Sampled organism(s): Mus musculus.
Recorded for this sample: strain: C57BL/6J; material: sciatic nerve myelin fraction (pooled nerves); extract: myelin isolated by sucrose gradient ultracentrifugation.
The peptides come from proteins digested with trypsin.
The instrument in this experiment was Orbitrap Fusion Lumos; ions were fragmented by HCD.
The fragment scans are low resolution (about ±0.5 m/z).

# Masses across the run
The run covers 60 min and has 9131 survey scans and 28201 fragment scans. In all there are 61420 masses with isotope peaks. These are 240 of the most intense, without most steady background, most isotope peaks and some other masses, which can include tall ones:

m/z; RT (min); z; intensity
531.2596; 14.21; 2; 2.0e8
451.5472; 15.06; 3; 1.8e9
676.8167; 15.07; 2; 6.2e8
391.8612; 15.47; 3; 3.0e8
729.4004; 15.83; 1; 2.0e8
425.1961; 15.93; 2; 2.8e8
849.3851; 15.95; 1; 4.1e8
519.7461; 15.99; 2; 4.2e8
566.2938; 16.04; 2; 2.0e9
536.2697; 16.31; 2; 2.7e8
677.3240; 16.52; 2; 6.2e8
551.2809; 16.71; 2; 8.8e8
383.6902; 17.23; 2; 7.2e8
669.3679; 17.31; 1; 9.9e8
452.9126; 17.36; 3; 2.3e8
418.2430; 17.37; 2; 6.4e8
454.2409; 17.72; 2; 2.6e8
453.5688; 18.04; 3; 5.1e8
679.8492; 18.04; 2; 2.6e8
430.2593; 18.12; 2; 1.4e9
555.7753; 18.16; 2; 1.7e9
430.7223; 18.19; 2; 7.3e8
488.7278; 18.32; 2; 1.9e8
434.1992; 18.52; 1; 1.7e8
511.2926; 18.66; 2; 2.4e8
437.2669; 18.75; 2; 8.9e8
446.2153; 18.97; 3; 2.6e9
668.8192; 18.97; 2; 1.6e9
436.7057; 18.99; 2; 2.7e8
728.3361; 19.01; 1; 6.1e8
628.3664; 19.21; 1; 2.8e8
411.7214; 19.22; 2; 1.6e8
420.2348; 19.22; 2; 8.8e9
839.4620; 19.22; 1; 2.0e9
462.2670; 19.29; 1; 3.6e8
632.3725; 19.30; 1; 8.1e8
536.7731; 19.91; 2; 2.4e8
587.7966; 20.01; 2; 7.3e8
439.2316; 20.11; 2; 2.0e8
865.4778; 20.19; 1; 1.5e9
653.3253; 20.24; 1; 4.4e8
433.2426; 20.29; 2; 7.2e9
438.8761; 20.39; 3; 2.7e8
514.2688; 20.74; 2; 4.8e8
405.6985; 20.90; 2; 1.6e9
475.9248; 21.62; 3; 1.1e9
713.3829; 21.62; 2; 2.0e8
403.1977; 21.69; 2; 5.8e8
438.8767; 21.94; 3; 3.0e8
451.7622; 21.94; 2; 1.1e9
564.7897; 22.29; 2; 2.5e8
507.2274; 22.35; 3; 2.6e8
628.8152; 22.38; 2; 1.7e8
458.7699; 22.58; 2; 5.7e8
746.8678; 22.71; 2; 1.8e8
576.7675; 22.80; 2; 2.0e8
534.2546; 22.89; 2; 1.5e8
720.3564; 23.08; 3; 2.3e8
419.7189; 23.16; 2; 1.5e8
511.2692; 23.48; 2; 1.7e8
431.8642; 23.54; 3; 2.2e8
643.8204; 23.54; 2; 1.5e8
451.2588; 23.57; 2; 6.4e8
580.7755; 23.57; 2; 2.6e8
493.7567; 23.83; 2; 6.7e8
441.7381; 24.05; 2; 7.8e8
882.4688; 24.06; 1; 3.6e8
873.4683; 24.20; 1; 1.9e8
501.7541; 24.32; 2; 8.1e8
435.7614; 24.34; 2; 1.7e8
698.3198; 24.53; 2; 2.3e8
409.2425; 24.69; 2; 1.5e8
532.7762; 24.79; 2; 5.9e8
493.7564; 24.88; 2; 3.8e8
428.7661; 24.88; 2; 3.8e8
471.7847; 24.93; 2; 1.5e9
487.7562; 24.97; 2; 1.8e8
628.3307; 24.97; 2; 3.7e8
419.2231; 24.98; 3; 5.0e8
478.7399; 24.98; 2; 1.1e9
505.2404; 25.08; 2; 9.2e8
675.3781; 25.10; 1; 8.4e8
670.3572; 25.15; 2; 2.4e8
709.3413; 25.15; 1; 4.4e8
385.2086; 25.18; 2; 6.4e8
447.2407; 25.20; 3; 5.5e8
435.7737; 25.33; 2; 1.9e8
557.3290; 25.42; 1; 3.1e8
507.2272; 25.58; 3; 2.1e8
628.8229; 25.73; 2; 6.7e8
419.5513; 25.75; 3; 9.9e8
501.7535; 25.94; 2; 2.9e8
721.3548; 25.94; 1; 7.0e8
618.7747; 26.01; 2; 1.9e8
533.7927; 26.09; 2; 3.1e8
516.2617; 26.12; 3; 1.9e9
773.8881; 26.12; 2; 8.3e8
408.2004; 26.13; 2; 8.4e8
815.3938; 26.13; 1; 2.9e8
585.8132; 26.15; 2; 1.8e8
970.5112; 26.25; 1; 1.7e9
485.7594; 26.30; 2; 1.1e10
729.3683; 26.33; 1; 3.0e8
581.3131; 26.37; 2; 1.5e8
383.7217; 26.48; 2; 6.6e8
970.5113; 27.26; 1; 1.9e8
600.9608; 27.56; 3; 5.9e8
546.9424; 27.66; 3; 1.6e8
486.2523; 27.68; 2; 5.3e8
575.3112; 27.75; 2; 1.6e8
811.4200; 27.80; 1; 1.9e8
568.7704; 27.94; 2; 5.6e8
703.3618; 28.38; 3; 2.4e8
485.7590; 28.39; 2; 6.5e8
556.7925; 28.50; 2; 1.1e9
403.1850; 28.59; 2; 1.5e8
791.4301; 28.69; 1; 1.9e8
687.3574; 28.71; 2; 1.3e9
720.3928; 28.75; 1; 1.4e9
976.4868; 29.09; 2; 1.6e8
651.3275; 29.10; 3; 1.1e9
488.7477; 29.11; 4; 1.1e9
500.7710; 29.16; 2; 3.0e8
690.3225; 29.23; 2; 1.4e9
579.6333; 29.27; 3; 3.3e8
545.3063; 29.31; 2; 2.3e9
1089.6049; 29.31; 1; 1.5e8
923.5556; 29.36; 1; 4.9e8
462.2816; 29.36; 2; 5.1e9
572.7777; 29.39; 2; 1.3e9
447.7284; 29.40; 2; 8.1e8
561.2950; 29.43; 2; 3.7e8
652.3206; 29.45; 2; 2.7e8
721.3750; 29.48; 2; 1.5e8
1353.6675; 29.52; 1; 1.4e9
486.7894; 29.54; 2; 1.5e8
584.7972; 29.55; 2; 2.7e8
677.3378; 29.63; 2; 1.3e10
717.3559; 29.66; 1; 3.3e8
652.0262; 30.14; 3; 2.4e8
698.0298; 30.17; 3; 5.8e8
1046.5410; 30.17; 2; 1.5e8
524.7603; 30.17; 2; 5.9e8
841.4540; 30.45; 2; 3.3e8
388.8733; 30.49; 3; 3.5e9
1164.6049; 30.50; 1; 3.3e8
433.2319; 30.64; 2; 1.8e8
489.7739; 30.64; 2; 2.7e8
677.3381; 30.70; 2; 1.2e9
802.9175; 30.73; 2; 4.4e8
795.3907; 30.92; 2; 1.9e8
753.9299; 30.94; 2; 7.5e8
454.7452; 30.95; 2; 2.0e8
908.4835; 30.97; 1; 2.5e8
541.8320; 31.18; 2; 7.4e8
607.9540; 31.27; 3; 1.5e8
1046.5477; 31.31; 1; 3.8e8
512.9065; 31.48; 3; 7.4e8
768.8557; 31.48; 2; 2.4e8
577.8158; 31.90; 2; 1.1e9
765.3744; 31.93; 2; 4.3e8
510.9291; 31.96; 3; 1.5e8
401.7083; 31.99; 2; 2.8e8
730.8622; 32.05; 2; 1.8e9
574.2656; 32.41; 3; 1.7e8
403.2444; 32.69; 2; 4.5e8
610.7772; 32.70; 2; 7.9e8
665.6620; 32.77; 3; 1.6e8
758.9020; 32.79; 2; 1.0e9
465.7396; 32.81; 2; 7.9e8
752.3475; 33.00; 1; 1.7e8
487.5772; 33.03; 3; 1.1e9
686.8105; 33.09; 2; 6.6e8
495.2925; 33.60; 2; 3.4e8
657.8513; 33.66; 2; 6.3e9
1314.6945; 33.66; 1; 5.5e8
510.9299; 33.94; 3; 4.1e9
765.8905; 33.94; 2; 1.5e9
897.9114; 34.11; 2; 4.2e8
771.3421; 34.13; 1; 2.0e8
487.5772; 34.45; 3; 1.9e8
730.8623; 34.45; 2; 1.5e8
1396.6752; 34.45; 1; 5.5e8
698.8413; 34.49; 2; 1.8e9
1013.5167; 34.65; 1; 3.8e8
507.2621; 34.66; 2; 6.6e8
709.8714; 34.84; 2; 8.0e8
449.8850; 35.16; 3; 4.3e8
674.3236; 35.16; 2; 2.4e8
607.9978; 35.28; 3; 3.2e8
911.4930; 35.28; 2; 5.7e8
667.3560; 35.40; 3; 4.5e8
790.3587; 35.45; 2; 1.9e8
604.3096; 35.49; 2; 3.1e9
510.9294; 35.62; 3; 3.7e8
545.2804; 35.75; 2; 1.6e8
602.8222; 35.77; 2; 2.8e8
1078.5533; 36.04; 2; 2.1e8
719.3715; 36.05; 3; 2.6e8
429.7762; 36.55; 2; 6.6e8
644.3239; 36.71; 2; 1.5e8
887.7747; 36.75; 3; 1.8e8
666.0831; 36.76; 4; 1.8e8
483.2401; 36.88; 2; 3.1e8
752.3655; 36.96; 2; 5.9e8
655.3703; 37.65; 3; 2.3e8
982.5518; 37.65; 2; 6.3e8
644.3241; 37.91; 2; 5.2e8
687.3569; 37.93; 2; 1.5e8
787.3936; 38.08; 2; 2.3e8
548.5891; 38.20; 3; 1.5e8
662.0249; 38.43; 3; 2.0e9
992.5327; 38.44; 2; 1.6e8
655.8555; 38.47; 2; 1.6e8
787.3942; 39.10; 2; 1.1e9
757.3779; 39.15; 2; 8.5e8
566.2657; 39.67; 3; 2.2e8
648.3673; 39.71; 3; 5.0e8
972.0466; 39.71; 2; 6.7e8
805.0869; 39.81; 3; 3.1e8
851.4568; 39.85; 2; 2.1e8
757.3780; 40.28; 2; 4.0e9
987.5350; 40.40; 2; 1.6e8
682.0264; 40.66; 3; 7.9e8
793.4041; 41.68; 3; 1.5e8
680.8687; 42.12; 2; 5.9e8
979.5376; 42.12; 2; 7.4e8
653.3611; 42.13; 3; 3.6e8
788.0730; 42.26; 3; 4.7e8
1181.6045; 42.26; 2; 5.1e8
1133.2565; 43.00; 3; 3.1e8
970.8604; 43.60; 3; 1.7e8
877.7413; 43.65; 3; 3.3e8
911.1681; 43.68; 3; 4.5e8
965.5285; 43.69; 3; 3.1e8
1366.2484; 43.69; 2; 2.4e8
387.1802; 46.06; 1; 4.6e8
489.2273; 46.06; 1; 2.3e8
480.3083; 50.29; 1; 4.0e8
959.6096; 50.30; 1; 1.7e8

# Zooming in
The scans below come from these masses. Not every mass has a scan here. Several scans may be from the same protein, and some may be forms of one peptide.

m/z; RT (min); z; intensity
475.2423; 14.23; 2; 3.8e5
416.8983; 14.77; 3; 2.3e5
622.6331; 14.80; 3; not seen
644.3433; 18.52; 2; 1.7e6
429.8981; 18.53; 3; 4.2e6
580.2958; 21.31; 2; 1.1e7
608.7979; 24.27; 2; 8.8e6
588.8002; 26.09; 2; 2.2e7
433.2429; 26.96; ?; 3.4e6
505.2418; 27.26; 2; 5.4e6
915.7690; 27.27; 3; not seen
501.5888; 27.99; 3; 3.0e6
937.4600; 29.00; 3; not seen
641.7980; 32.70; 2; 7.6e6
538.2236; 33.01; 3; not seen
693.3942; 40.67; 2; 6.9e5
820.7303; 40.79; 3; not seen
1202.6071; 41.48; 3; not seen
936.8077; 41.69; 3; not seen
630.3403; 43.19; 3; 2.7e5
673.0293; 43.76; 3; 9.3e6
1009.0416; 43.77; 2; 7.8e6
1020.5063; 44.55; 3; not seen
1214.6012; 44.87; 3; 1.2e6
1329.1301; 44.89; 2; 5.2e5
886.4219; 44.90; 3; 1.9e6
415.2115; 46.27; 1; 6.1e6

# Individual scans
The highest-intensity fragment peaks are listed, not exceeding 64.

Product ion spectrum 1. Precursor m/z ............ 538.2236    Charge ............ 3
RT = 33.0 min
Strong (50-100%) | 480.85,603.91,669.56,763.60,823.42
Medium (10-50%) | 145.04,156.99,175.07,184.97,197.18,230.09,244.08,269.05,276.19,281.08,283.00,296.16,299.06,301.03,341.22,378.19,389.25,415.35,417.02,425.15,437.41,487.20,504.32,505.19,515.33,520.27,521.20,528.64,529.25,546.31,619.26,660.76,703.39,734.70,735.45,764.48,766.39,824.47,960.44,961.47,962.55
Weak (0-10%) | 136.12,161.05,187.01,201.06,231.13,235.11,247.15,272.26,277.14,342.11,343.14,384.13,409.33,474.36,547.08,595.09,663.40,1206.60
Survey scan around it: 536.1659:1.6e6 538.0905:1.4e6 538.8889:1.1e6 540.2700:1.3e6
Peak annotations:
145.04  b2
175.07  y1
276.19  y2
389.25  y3
415.35  b8-H2O^2
480.85  y8^2
504.32  y4
546.31  y9^2
603.91  y10^2
619.26  y5
669.56  y11^2 or b12^2
734.70  y12^2
763.60  y13^2
766.39  y6
823.42  y7
824.47  y7 isotope
960.44  y8
961.47  y8 isotope
1206.60  y10
Potential peptides:
1) SGMMDMHGFDDLTR: 99%
Source protein: Erythrocyte membrane protein band 4.1 like 3 (Epb41l3, A0A5F8MPE1)

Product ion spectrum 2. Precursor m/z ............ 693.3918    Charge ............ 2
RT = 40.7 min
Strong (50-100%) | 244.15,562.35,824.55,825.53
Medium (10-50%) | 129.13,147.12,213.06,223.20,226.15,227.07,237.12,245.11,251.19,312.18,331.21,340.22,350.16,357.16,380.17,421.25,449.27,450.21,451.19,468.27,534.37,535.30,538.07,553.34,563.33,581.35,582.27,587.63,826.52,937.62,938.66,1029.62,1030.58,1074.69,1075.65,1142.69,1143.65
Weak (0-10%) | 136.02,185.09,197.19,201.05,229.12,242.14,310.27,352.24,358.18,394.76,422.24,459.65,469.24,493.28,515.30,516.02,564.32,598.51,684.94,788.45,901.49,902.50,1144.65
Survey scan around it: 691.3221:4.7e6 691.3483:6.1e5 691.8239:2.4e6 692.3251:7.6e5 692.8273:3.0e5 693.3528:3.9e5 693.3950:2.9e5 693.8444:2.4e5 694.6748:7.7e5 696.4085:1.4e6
Peak annotations:
129.13  y1-H2O
147.12  y1
226.15  b2-H2O or y2-H2O
244.15  y2 or b2
340.22  b3-NH3 or y3-NH3
357.16  b3 or y3
468.27  y4-NH3
469.24  y4-NH3 isotope
515.30  y9^2 or b9^2
901.49  b8
902.50  b8 isotope
1029.62  y9
1030.58  y9 isotope
1142.69  y10 or b10
Potential peptides:
1) SRLSLQESQLPK: 98%
Source protein: Pleckstrin homology domain-containing family A member 1 (Plekha1, Q8BUL6)

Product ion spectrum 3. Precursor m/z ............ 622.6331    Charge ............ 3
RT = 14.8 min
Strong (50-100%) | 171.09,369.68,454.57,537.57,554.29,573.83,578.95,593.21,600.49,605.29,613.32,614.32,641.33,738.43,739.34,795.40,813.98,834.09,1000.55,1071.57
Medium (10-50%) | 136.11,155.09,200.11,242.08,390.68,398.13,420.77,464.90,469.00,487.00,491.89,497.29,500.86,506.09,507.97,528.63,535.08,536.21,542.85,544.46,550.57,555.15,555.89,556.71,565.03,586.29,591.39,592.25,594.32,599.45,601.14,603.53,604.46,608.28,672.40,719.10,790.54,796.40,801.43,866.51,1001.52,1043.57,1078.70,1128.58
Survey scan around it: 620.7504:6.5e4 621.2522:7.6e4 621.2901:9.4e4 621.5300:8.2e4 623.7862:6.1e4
Peak annotations:
200.11  b3
497.29  y5
500.86  b12^2
536.21  b13^2
554.29  y6
565.03  b14^2
613.32  b15^2
641.33  y7
672.40  b8
738.43  y8
739.34  y8 isotope
790.54  y18^2
795.40  y9
796.40  y9 isotope
801.43  b9
834.09  y19^2
866.51  y10
1000.55  b12
1001.52  b12 isotope
1071.57  b13
1128.58  b14
Potential peptides:
1) AGASGDRGEAGAAGPSGPAGPR: 99%
Source protein: Collagen alpha-2(I) chain (Col1a2, Q01149)

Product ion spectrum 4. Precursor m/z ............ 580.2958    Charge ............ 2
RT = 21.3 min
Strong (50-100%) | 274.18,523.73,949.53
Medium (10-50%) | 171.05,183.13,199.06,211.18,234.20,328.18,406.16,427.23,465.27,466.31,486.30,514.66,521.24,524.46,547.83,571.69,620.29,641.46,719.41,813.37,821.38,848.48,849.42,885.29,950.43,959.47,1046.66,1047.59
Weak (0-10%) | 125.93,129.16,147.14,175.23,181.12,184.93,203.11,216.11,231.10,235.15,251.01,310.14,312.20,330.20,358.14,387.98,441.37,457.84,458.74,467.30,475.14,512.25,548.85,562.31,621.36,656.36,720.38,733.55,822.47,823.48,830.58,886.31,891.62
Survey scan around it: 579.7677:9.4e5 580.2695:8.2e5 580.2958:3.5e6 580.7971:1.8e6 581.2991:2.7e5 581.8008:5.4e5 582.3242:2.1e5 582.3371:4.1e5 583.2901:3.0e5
Peak annotations:
129.16  y1-H2O
147.14  y1
183.13  a2
211.18  b2
216.11  y2-H2O
234.20  y2
312.20  b3
406.16  y4
441.37  b4
521.24  y5
523.73  y10^2
620.29  y6
719.41  y7
720.38  y7 isotope
830.58  y8-H2O
848.48  y8
849.42  y8 isotope
949.53  y9
950.43  y9 isotope
1046.66  y10
1047.59  y10 isotope
Potential peptides:
1) IPTEVVDGDSK: 99%
Source protein: Erythrocyte membrane protein band 4.1 like 3 (Epb41l3, A0A5F8MPE1)

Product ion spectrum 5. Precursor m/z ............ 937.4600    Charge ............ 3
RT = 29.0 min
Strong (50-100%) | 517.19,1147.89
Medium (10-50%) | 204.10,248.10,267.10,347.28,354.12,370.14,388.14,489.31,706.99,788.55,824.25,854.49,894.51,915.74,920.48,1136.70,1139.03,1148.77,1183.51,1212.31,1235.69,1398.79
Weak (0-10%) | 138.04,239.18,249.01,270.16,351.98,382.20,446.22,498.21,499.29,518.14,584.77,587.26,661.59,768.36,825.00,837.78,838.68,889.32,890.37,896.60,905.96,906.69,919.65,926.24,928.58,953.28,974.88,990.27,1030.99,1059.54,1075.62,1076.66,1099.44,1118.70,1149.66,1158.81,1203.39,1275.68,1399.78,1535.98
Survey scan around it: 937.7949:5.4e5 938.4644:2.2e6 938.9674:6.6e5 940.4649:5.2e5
Peak annotations:
248.10  y2
347.28  y3
370.14  b3-H2O
388.14  b3
446.22  y4
489.31  a4
499.29  b4-H2O
517.19  b4
518.14  b4 isotope
661.59  y6
706.99  b13^2
768.36  y14^2
788.55  b14^2
837.78  b15^2
854.49  y16^2 or y24^3
906.69  y9
953.28  b17^2
990.27  y19^2
1030.99  b19-H2O^2
1099.44  y21^2
1118.70  y11-H2O
1136.70  y11
1147.89  y22^2
1183.51  b22^2
1203.39  y23-H2O^2
1212.31  y23^2
1235.69  y12
1275.68  b12
1398.79  y13
1399.78  y13 isotope
1535.98  y14
Potential peptides:
1) YSHEPAFTVATAHYVTESSASQVVTK: 99%
Source protein: Erythrocyte membrane protein band 4.1 like 3 (Epb41l3, A0A5F8MPE1)

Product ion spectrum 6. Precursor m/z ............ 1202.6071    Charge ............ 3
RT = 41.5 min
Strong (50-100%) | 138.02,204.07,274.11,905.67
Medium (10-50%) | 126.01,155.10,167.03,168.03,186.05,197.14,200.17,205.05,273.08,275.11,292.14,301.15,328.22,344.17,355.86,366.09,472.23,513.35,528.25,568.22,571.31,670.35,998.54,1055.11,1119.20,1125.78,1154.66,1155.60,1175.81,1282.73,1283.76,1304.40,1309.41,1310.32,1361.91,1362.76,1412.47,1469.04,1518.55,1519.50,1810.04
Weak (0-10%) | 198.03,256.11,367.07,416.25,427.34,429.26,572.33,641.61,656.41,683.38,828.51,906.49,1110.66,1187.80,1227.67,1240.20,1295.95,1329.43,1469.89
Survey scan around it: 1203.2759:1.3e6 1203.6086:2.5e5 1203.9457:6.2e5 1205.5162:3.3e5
Peak annotations:
273.08  b3
301.15  y3-H2O
344.17  b4
416.25  y4
472.23  b5
513.35  y5
571.31  b6
572.33  b6 isotope
641.61  y13^2
670.35  b7
683.38  y7
905.67  y18^2
998.54  y19^2
1055.11  y20^2
1119.20  y21^2
1154.66  y12
1155.60  y12 isotope
1175.81  y22^2
1240.20  y23^2
1282.73  y13
1283.76  y13 isotope
1304.40  y24^2
1361.91  y25^2
1412.47  y26^2
1469.04  y27^2
1518.55  y28^2
1810.04  y18
Potential peptides:
1) [Carbamyl]-TAGAQVVLTDQELQLWPSDLDKPSASEGLPPGSR: 90%
Source protein: 2',3'-cyclic-nucleotide 3'-phosphodiesterase (Cnp, P16330)

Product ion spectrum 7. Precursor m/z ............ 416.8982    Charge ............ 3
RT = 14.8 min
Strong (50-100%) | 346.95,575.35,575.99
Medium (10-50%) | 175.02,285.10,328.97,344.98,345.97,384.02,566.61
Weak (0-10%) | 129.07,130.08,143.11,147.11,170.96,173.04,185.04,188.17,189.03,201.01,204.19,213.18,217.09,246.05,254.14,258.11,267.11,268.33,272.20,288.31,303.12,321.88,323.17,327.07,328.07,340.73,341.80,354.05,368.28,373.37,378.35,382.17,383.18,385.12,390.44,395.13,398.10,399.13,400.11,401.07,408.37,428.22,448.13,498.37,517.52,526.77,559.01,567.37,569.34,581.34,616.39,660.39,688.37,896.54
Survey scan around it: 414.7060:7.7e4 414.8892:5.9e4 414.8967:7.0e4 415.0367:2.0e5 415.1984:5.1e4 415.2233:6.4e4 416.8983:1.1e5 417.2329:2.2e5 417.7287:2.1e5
Peak annotations:
175.02  y1
213.18  y3^2
285.10  y5^2
288.31  y2
384.02  y10^3
566.61  y10-H2O^2
569.34  y5
575.35  y10^2
896.54  y8
Potential peptides:
1) VPRPTEGSHLR: 99%
Source protein: Myotubularin-related protein 13 (Sbf2, E9PXF8)

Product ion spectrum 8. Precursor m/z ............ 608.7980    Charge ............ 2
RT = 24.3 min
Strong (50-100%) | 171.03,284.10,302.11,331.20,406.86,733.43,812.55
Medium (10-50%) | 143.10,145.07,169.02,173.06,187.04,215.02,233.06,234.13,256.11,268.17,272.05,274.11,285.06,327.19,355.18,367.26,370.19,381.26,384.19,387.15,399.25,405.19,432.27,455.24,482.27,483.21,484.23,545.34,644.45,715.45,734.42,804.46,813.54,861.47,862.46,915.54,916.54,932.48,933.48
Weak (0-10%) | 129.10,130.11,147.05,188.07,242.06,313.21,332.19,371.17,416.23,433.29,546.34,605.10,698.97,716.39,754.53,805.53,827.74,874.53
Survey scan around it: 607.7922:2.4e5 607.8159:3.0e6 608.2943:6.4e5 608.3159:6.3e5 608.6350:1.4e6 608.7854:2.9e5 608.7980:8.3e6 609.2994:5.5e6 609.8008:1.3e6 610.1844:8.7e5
Peak annotations:
129.10  y1-H2O
145.07  a2
147.05  y1
173.06  b2
234.13  y2
274.11  a3
284.10  b3-H2O
302.11  b3
313.21  y3-H2O
331.20  y3
387.15  b4-H2O
405.19  b4
406.86  y8^2
432.27  y4
433.29  y4 isotope
545.34  y5
546.34  y5 isotope
644.45  y6
715.45  y7
716.39  y7 isotope
812.55  y8
813.54  y8 isotope
915.54  y9
916.54  y9 isotope
Potential peptides:
1) DGECPAVITPSK: 99%
Source protein: Choline transporter-like protein 2 (Slc44a2, Q8BY89)

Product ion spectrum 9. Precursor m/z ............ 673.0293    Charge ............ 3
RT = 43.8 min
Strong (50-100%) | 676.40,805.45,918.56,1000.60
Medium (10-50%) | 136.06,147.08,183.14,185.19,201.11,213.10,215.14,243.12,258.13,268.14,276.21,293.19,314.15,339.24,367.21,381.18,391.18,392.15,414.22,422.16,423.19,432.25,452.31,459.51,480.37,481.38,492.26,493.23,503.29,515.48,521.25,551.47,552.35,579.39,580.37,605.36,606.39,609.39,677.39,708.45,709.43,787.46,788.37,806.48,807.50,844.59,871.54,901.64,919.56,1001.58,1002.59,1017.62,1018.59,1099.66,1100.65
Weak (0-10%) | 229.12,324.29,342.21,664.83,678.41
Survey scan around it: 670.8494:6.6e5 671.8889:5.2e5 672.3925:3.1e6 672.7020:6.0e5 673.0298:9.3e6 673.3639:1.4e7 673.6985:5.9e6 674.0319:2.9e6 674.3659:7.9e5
Peak annotations:
136.06  imm(Y)
147.08  y1
276.21  y2
367.21  b4
391.18  y3
480.37  b5
481.38  b5 isotope
492.26  y4
493.23  y4 isotope
551.47  a6
579.39  b6
580.37  b6 isotope
605.36  y5
606.39  y5 isotope
676.40  y6
677.39  y6 isotope
708.45  b7
709.43  b7 isotope
787.46  y7-H2O
805.45  y7
806.48  y7 isotope
871.54  b8 or b16^2
918.56  y8
919.56  y8 isotope
1000.60  b9
1001.58  b9 isotope
1017.62  y9
1018.59  y9 isotope
1099.66  b10
1100.65  b10 isotope
Potential peptides:
1) VGPLLVEYEVLEALTDEK: 99%
Source protein: Erythrocyte membrane protein band 4.1 like 3 (Epb41l3, A0A5F8MPE1)

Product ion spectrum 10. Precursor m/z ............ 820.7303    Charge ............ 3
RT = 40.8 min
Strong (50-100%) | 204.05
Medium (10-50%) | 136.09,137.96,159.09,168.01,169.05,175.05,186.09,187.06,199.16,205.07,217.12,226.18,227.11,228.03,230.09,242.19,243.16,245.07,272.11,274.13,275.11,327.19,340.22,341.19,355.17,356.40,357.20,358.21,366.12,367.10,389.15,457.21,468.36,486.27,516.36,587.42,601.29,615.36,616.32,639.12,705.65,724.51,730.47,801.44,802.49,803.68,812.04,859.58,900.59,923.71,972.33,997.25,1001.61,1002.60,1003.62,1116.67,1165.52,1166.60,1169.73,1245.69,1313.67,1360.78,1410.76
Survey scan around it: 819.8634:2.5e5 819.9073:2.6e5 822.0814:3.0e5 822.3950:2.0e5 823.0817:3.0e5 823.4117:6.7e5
Peak annotations:
199.16  a2
227.11  b2
340.22  b3
366.12  y6^2
468.36  b4
516.36  y4
587.42  a5
615.36  b5
616.32  b5 isotope
730.47  y6
801.44  y7 or y14^2
859.58  b7
900.59  y8
923.71  y16^2
997.25  y17^2
1001.61  y9
1116.67  y10
1245.69  y11
1360.78  y12
Potential peptides:
1) PELQFPFLQDEDTVATLHECK: 99%
Source protein: 2',3'-cyclic-nucleotide 3'-phosphodiesterase (Cnp, P16330)

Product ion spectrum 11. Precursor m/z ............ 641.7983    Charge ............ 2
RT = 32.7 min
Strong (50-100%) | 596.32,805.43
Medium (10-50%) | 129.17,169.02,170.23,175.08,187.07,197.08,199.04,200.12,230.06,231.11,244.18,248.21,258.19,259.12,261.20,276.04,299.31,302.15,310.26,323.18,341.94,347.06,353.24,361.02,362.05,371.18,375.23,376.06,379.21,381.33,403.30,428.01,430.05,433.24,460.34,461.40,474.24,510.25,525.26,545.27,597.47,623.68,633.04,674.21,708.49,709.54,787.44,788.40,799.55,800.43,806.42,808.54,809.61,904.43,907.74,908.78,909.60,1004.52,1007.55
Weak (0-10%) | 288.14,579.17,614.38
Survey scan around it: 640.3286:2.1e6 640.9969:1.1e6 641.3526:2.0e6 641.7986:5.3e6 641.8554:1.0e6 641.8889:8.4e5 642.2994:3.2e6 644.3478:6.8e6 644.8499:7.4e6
Peak annotations:
129.17  y1-H2O
244.18  y2-NH3
248.21  a2
258.19  b2-H2O
261.20  y2
276.04  b2
361.02  b3-H2O
362.05  b3-NH3
379.21  b3
403.30  y7^2
460.34  b4-H2O
461.40  b4-H2O isotope
614.38  b6-H2O
633.04  parent-H2O^2
708.49  y6
788.40  y7-NH3
805.43  y7
806.42  y7 isotope
904.43  y8
1004.52  b9-H2O
1007.55  y9
Potential peptides:
1) QFCVPGFQN[Deamidated]NK: 50%
2) QFCVPGFQ[Deamidated]NNK: 45%
Source protein: Choline transporter-like protein 2 (Slc44a2, Q8BY89)

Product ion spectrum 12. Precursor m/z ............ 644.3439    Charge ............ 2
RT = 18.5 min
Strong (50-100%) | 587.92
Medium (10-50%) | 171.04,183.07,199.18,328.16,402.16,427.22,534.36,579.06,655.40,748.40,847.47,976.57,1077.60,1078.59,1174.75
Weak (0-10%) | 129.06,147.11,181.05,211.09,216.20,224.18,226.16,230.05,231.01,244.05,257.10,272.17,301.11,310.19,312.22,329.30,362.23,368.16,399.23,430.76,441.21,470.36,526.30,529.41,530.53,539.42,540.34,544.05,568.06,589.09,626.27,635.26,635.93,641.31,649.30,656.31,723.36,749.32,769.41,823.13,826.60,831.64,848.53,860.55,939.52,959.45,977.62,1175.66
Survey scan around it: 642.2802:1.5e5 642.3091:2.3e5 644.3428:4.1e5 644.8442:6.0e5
Compared with scan 4, this peptide measures about 128.10 Da heavier. Shared peaks include that scan's b2, b3, b4 and y1. Moved by the same mass: scan 4's y2 to 362.23 (y3 here), y4 to 534.36 (y5 here), y5 to 649.30 (y6 here), y6 to 748.40 (y7 here), y7 to 847.47 (y8 here).
Peak annotations:
129.06  y1-H2O
147.11  y1
183.07  a2
211.09  b2
312.22  b3
362.23  y3
441.21  b4
534.36  y5
539.42  y10^2
540.34  b5
579.06  y11-H2O^2
587.92  y11^2
649.30  y6
748.40  y7
749.32  y7 isotope
847.47  y8
848.53  y8 isotope
959.45  y9-NH3
976.57  y9
977.62  y9 isotope
1077.60  y10
1078.59  y10 isotope
1174.75  y11
1175.66  y11 isotope
Potential peptides:
1) IPTEVVDGDSKK: 99%
Source protein: Erythrocyte membrane protein band 4.1 like 3 (Epb41l3, A0A5F8MPE1)

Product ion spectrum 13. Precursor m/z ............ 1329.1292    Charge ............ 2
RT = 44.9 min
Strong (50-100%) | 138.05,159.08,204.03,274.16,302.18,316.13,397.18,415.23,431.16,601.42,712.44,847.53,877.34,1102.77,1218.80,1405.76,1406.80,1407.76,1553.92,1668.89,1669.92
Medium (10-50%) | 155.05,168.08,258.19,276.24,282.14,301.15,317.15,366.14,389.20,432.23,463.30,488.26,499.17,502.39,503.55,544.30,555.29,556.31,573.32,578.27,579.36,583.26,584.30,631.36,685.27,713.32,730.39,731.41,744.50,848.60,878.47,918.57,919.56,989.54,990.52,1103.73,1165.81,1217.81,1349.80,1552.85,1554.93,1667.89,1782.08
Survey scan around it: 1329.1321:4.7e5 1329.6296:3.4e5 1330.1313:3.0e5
Peak annotations:
258.19  y2-H2O
276.24  y2
282.14  b3-H2O
389.20  y3
397.18  b4-H2O
415.23  b4
502.39  y4
583.26  b5-H2O
601.42  b5
631.36  y5
712.44  b6-H2O
713.32  b6-H2O isotope
730.39  b6
744.50  y6
847.53  y7
848.60  y7 isotope
877.34  b7
878.47  b7 isotope
918.57  y8
989.54  y9
990.52  b8
1102.77  y10
1103.73  y10 isotope
1217.81  y11
1405.76  y13
1552.85  y14
1667.89  y15
1668.89  b14
1669.92  b14 isotope
Potential peptides:
1) EGIDWEFIDFGMDLAACIELIEK: 99%
Source protein: Myosin-4 (Myh4, Q5SX39)

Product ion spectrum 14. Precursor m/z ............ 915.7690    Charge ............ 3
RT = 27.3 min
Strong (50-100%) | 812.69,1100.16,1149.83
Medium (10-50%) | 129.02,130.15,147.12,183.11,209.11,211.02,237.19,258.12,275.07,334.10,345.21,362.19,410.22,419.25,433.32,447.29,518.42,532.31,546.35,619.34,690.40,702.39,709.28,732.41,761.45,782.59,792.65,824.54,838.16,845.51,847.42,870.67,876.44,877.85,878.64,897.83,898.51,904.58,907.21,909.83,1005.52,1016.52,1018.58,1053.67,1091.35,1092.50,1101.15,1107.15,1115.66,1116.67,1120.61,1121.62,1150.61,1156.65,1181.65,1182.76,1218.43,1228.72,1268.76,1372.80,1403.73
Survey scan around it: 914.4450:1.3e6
Peak annotations:
147.12  y1
183.11  a2
211.02  b2
258.12  y2-NH3
275.07  y2
345.21  y3-NH3
362.19  y3
419.25  y4
447.29  b4
532.31  y5
546.35  b5
619.34  y6
690.40  y7
761.45  y8
782.59  y15^2
812.69  y22^3 or b14^2
845.51  y23^3
870.67  b15^2
876.44  y9
877.85  y24^3
904.58  y17^2
909.83  parent-H2O^3
1005.52  y10
1018.58  y19^2
1100.16  y20^2
1107.15  b20^2
1120.61  y11
1121.62  y11 isotope
1149.83  y21^2
1181.65  b10
1182.76  b10 isotope
1218.43  y22^2
Potential peptides:
1) LPVHVYEVDEEADKDEDAASLGSQK isolated at M+1: 99%
Source protein: Dedicator of cytokinesis protein 9 (Dock9, Q8BIK4)

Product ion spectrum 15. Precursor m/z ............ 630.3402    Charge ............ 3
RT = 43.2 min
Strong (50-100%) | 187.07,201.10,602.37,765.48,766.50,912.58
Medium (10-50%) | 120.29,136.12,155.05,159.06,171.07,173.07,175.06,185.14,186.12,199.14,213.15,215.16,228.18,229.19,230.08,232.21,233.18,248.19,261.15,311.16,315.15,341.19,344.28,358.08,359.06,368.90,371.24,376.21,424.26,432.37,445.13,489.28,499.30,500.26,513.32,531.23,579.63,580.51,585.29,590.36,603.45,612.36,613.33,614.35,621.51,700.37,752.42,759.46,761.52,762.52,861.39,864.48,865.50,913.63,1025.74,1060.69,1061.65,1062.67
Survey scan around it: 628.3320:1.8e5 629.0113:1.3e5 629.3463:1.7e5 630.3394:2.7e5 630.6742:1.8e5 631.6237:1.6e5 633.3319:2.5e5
Peak annotations:
136.12  imm(Y)
187.07  a2
215.16  b2
248.19  y2
344.28  b3
376.21  y3
445.13  b4
489.28  y4
513.32  y8^2
590.36  b5-H2O
602.37  y5
603.45  y5 isotope
765.48  y6
864.48  b7
912.58  y7
913.63  y7 isotope
1025.74  y8
Potential peptides:
1) TLETYQQLFYLLQTK: 99%
Source protein: Ras GTPase-activating-like protein IQGAP2 (Iqgap2, Q3UQ44)

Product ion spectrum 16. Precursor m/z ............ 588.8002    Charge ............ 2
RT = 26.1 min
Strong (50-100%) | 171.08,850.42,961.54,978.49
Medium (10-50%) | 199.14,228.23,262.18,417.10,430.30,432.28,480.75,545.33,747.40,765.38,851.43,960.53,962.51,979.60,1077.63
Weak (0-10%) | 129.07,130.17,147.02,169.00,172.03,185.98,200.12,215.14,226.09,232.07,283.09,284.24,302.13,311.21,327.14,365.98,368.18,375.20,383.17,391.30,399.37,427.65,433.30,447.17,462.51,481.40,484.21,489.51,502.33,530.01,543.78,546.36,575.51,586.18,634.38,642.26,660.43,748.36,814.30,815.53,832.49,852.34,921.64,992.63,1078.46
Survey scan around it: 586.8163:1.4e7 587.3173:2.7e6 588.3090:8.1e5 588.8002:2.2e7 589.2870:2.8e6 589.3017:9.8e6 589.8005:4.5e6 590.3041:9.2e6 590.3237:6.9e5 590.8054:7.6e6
Peak annotations:
129.07  y1-H2O
147.02  y1
171.08  a2
199.14  b2
262.18  y2
327.14  b3
375.20  y3
430.30  b4
432.28  y4
433.30  y4 isotope
480.75  y9-H2O^2
545.33  y5
546.36  y5 isotope
660.43  y6
747.40  y7
748.36  y7 isotope
832.49  y8-H2O
850.42  y8
851.43  y8 isotope
960.53  y9-H2O
978.49  y9
979.60  y9 isotope
1077.63  y10
1078.46  y10 isotope
Potential peptides:
1) VVQCSDLGLDK: 99%
Source protein: Decorin (Dcn, P28654)

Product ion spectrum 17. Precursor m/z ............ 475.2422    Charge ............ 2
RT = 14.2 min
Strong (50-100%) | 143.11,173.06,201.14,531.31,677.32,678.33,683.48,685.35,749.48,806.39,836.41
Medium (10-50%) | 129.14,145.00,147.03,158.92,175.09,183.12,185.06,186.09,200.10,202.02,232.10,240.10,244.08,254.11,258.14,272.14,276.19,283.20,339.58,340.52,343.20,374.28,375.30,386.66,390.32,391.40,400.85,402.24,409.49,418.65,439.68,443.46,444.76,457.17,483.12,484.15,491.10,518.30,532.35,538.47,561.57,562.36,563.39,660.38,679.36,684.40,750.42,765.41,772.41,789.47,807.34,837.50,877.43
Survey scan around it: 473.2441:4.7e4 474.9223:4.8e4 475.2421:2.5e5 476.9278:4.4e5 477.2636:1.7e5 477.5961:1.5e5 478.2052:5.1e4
Peak annotations:
175.09  y1
185.06  b2
244.08  a3
254.11  b3-H2O
272.14  b3
531.31  y4
660.38  b6
678.33  y5
679.36  y5 isotope
765.41  y6
Potential peptides:
1) ALSM[Oxidation]LQDR: 99%
Source protein: Nesprin-1 (Syne1, Q6ZWR6)

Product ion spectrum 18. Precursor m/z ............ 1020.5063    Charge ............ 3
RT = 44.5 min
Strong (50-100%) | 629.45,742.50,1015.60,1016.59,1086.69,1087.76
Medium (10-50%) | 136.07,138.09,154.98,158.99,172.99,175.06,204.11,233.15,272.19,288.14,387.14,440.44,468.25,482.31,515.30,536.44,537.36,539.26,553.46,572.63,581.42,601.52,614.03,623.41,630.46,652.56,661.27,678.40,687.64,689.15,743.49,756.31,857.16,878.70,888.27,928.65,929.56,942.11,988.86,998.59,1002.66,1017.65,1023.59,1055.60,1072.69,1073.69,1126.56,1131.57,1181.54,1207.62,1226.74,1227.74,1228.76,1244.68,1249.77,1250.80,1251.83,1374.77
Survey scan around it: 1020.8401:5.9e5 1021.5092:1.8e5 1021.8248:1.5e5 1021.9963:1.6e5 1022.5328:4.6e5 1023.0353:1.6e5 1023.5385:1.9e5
Peak annotations:
136.07  imm(Y)
158.99  imm(W)
175.06  y1
272.19  b3
288.14  y2
387.14  y3
515.30  y5
629.45  y6
630.46  y6 isotope
661.27  b6
742.50  y7
743.49  y7 isotope
756.31  b7-H2O
928.65  y8
998.59  y9-NH3
1015.60  y9
1016.59  y9 isotope
1055.60  b10-NH3
1072.69  b10
1073.69  b10 isotope
1086.69  y10
1087.76  y10 isotope
1126.56  b11-NH3
1226.74  b12-H2O
1244.68  b12
1249.77  y11
1374.77  b13-NH3
Potential peptides:
1) LGTMEELANLATFLCSDYASWINGAVIR isolated at M+1: 99%
Source protein: 2,4-dienoyl-CoA reductase [(3E)-enoyl-CoA-producing], mitochondrial (Decr1, Q9CQ62)

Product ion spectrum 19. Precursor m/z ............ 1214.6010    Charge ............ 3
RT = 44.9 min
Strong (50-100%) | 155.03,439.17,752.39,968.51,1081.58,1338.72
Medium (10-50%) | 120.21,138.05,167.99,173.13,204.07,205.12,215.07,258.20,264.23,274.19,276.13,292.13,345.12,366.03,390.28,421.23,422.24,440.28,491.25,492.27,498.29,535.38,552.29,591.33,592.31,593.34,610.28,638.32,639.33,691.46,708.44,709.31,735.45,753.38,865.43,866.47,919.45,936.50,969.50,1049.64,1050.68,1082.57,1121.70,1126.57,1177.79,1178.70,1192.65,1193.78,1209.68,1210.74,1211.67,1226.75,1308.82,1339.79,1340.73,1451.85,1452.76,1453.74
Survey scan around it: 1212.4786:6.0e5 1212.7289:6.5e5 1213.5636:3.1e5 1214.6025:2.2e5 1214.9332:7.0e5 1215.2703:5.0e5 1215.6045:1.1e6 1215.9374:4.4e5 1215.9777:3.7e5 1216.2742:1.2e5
Peak annotations:
120.21  imm(F)
258.20  y2-H2O
264.23  a2
274.19  b2-H2O
276.13  y2
292.13  b2
390.28  y3
421.23  b3-H2O
422.24  b3-NH3
439.17  b3
440.28  b3 isotope
491.25  y4
552.29  b4
591.33  b5-H2O
592.31  b5-NH3
593.34  b5-NH3 isotope
638.32  y5
639.33  y5 isotope
708.44  b6
752.39  y6
753.38  y6 isotope
865.43  y7
866.47  y7 isotope
919.45  b8-NH3
936.50  b8
968.51  y8
969.50  y8 isotope
1049.64  b9
1050.68  b9 isotope
1081.58  y9
1082.57  y9 isotope
1177.79  b11
1192.65  y10-NH3
1193.78  y10-NH3 isotope
1209.68  y10
1210.74  y10 isotope
1338.72  y11
1339.79  y11 isotope
1451.85  y12
1452.76  y12 isotope
1453.74  b13
Potential peptides:
1) QYFIGVLDIAGFEIFDFNTLEQLCINFTNEK: 99%
Source protein: Myosin-4 (Myh4, Q5SX39)

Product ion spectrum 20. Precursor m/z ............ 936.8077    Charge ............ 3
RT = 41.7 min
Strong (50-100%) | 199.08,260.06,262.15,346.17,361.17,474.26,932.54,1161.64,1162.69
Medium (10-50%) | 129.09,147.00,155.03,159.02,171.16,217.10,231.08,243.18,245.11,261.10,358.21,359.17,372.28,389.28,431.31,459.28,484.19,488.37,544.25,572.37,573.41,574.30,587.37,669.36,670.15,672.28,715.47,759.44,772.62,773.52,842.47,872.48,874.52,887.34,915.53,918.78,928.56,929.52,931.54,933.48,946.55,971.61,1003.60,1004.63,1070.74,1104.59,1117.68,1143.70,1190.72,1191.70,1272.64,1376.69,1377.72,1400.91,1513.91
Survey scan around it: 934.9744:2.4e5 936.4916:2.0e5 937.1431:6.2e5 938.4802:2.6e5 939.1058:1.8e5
Peak annotations:
129.09  y1-H2O
147.00  y1
159.02  imm(W)
171.16  a2
199.08  b2
245.11  y2-NH3
262.15  y2
346.17  b3
358.21  b6^2
361.17  y3
431.31  a4
459.28  b4
474.26  y4
573.41  y5
587.37  b5
715.47  b6
759.44  y6
842.47  b8-NH3
874.52  y7
946.55  b9
1003.60  y8
1004.63  y8 isotope
1104.59  y9
1161.64  y10
1162.69  y10 isotope
1190.72  b11
1191.70  b11 isotope
1272.64  y11-NH3
1376.69  y12
1377.72  y12 isotope
Potential peptides:
1) VVFLQQGSSPFLESQGTEDWVIVDK: 99%
Source protein: Erythrocyte membrane protein band 4.1 like 3 (Epb41l3, A0A5F8MPE1)

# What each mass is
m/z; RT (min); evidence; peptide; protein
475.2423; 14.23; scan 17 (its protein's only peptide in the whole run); ALSM[Oxidation]LQDR; Syne1 (rests on one peptide)
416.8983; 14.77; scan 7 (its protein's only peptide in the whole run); VPRPTEGSHLR; Sbf2 (rests on one peptide)
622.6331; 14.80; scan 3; AGASGDRGEAGAAGPSGPAGPR; Col1a2
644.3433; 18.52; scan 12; IPTEVVDGDSKK; Epb41l3
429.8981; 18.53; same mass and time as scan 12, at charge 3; IPTEVVDGDSKK; Epb41l3
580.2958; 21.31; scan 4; IPTEVVDGDSK; Epb41l3
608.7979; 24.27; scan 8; DGECPAVITPSK; Slc44a2
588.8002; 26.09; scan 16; VVQCSDLGLDK; Dcn
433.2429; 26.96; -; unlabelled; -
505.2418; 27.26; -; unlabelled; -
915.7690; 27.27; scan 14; LPVHVYEVDEEADKDEDAASLGSQK isolated at M+1; Dock9
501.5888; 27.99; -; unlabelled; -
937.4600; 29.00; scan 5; YSHEPAFTVATAHYVTESSASQVVTK; Epb41l3
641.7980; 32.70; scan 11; QFCVPGFQN[Deamidated]NK (site uncertain); Slc44a2
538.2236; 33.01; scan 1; SGMMDMHGFDDLTR; Epb41l3
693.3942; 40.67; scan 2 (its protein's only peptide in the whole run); SRLSLQESQLPK; Plekha1 (rests on one peptide)
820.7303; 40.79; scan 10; PELQFPFLQDEDTVATLHECK; Cnp
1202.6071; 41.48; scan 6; [Carbamyl]-TAGAQVVLTDQELQLWPSDLDKPSASEGLPPGSR; Cnp
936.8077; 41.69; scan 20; VVFLQQGSSPFLESQGTEDWVIVDK; Epb41l3
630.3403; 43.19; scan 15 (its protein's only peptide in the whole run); TLETYQQLFYLLQTK; Iqgap2 (rests on one peptide)
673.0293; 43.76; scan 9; VGPLLVEYEVLEALTDEK; Epb41l3
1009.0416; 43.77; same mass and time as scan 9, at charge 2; VGPLLVEYEVLEALTDEK; Epb41l3
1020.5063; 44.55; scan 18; LGTMEELANLATFLCSDYASWINGAVIR isolated at M+1; Decr1
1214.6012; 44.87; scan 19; QYFIGVLDIAGFEIFDFNTLEQLCINFTNEK; Myh4
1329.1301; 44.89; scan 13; EGIDWEFIDFGMDLAACIELIEK; Myh4
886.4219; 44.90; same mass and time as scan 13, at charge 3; EGIDWEFIDFGMDLAACIELIEK; Myh4
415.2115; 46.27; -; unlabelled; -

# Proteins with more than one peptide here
- Scans 1, 4, 5, 9, 12 and 20: 6 peptides of Erythrocyte membrane protein band 4.1 like 3 (Epb41l3, A0A5F8MPE1). These scans cover residues 491-527, 550-563, 624-641 and 722-747 of its 1052 residues.
- Scans 6 and 10: 2 peptides of 2',3'-cyclic-nucleotide 3'-phosphodiesterase (Cnp, P16330). These scans cover residues 30-50 and 294-327 of its 420 residues.
- Scans 8 and 11: 2 peptides of Choline transporter-like protein 2 (Slc44a2, Q8BY89). These scans cover residues 137-147 and 155-166 of its 706 residues.
- Scans 13 and 19: 2 peptides of Myosin-4 (Myh4, Q5SX39). These scans cover residues 457-487 and 507-529 of its 1939 residues.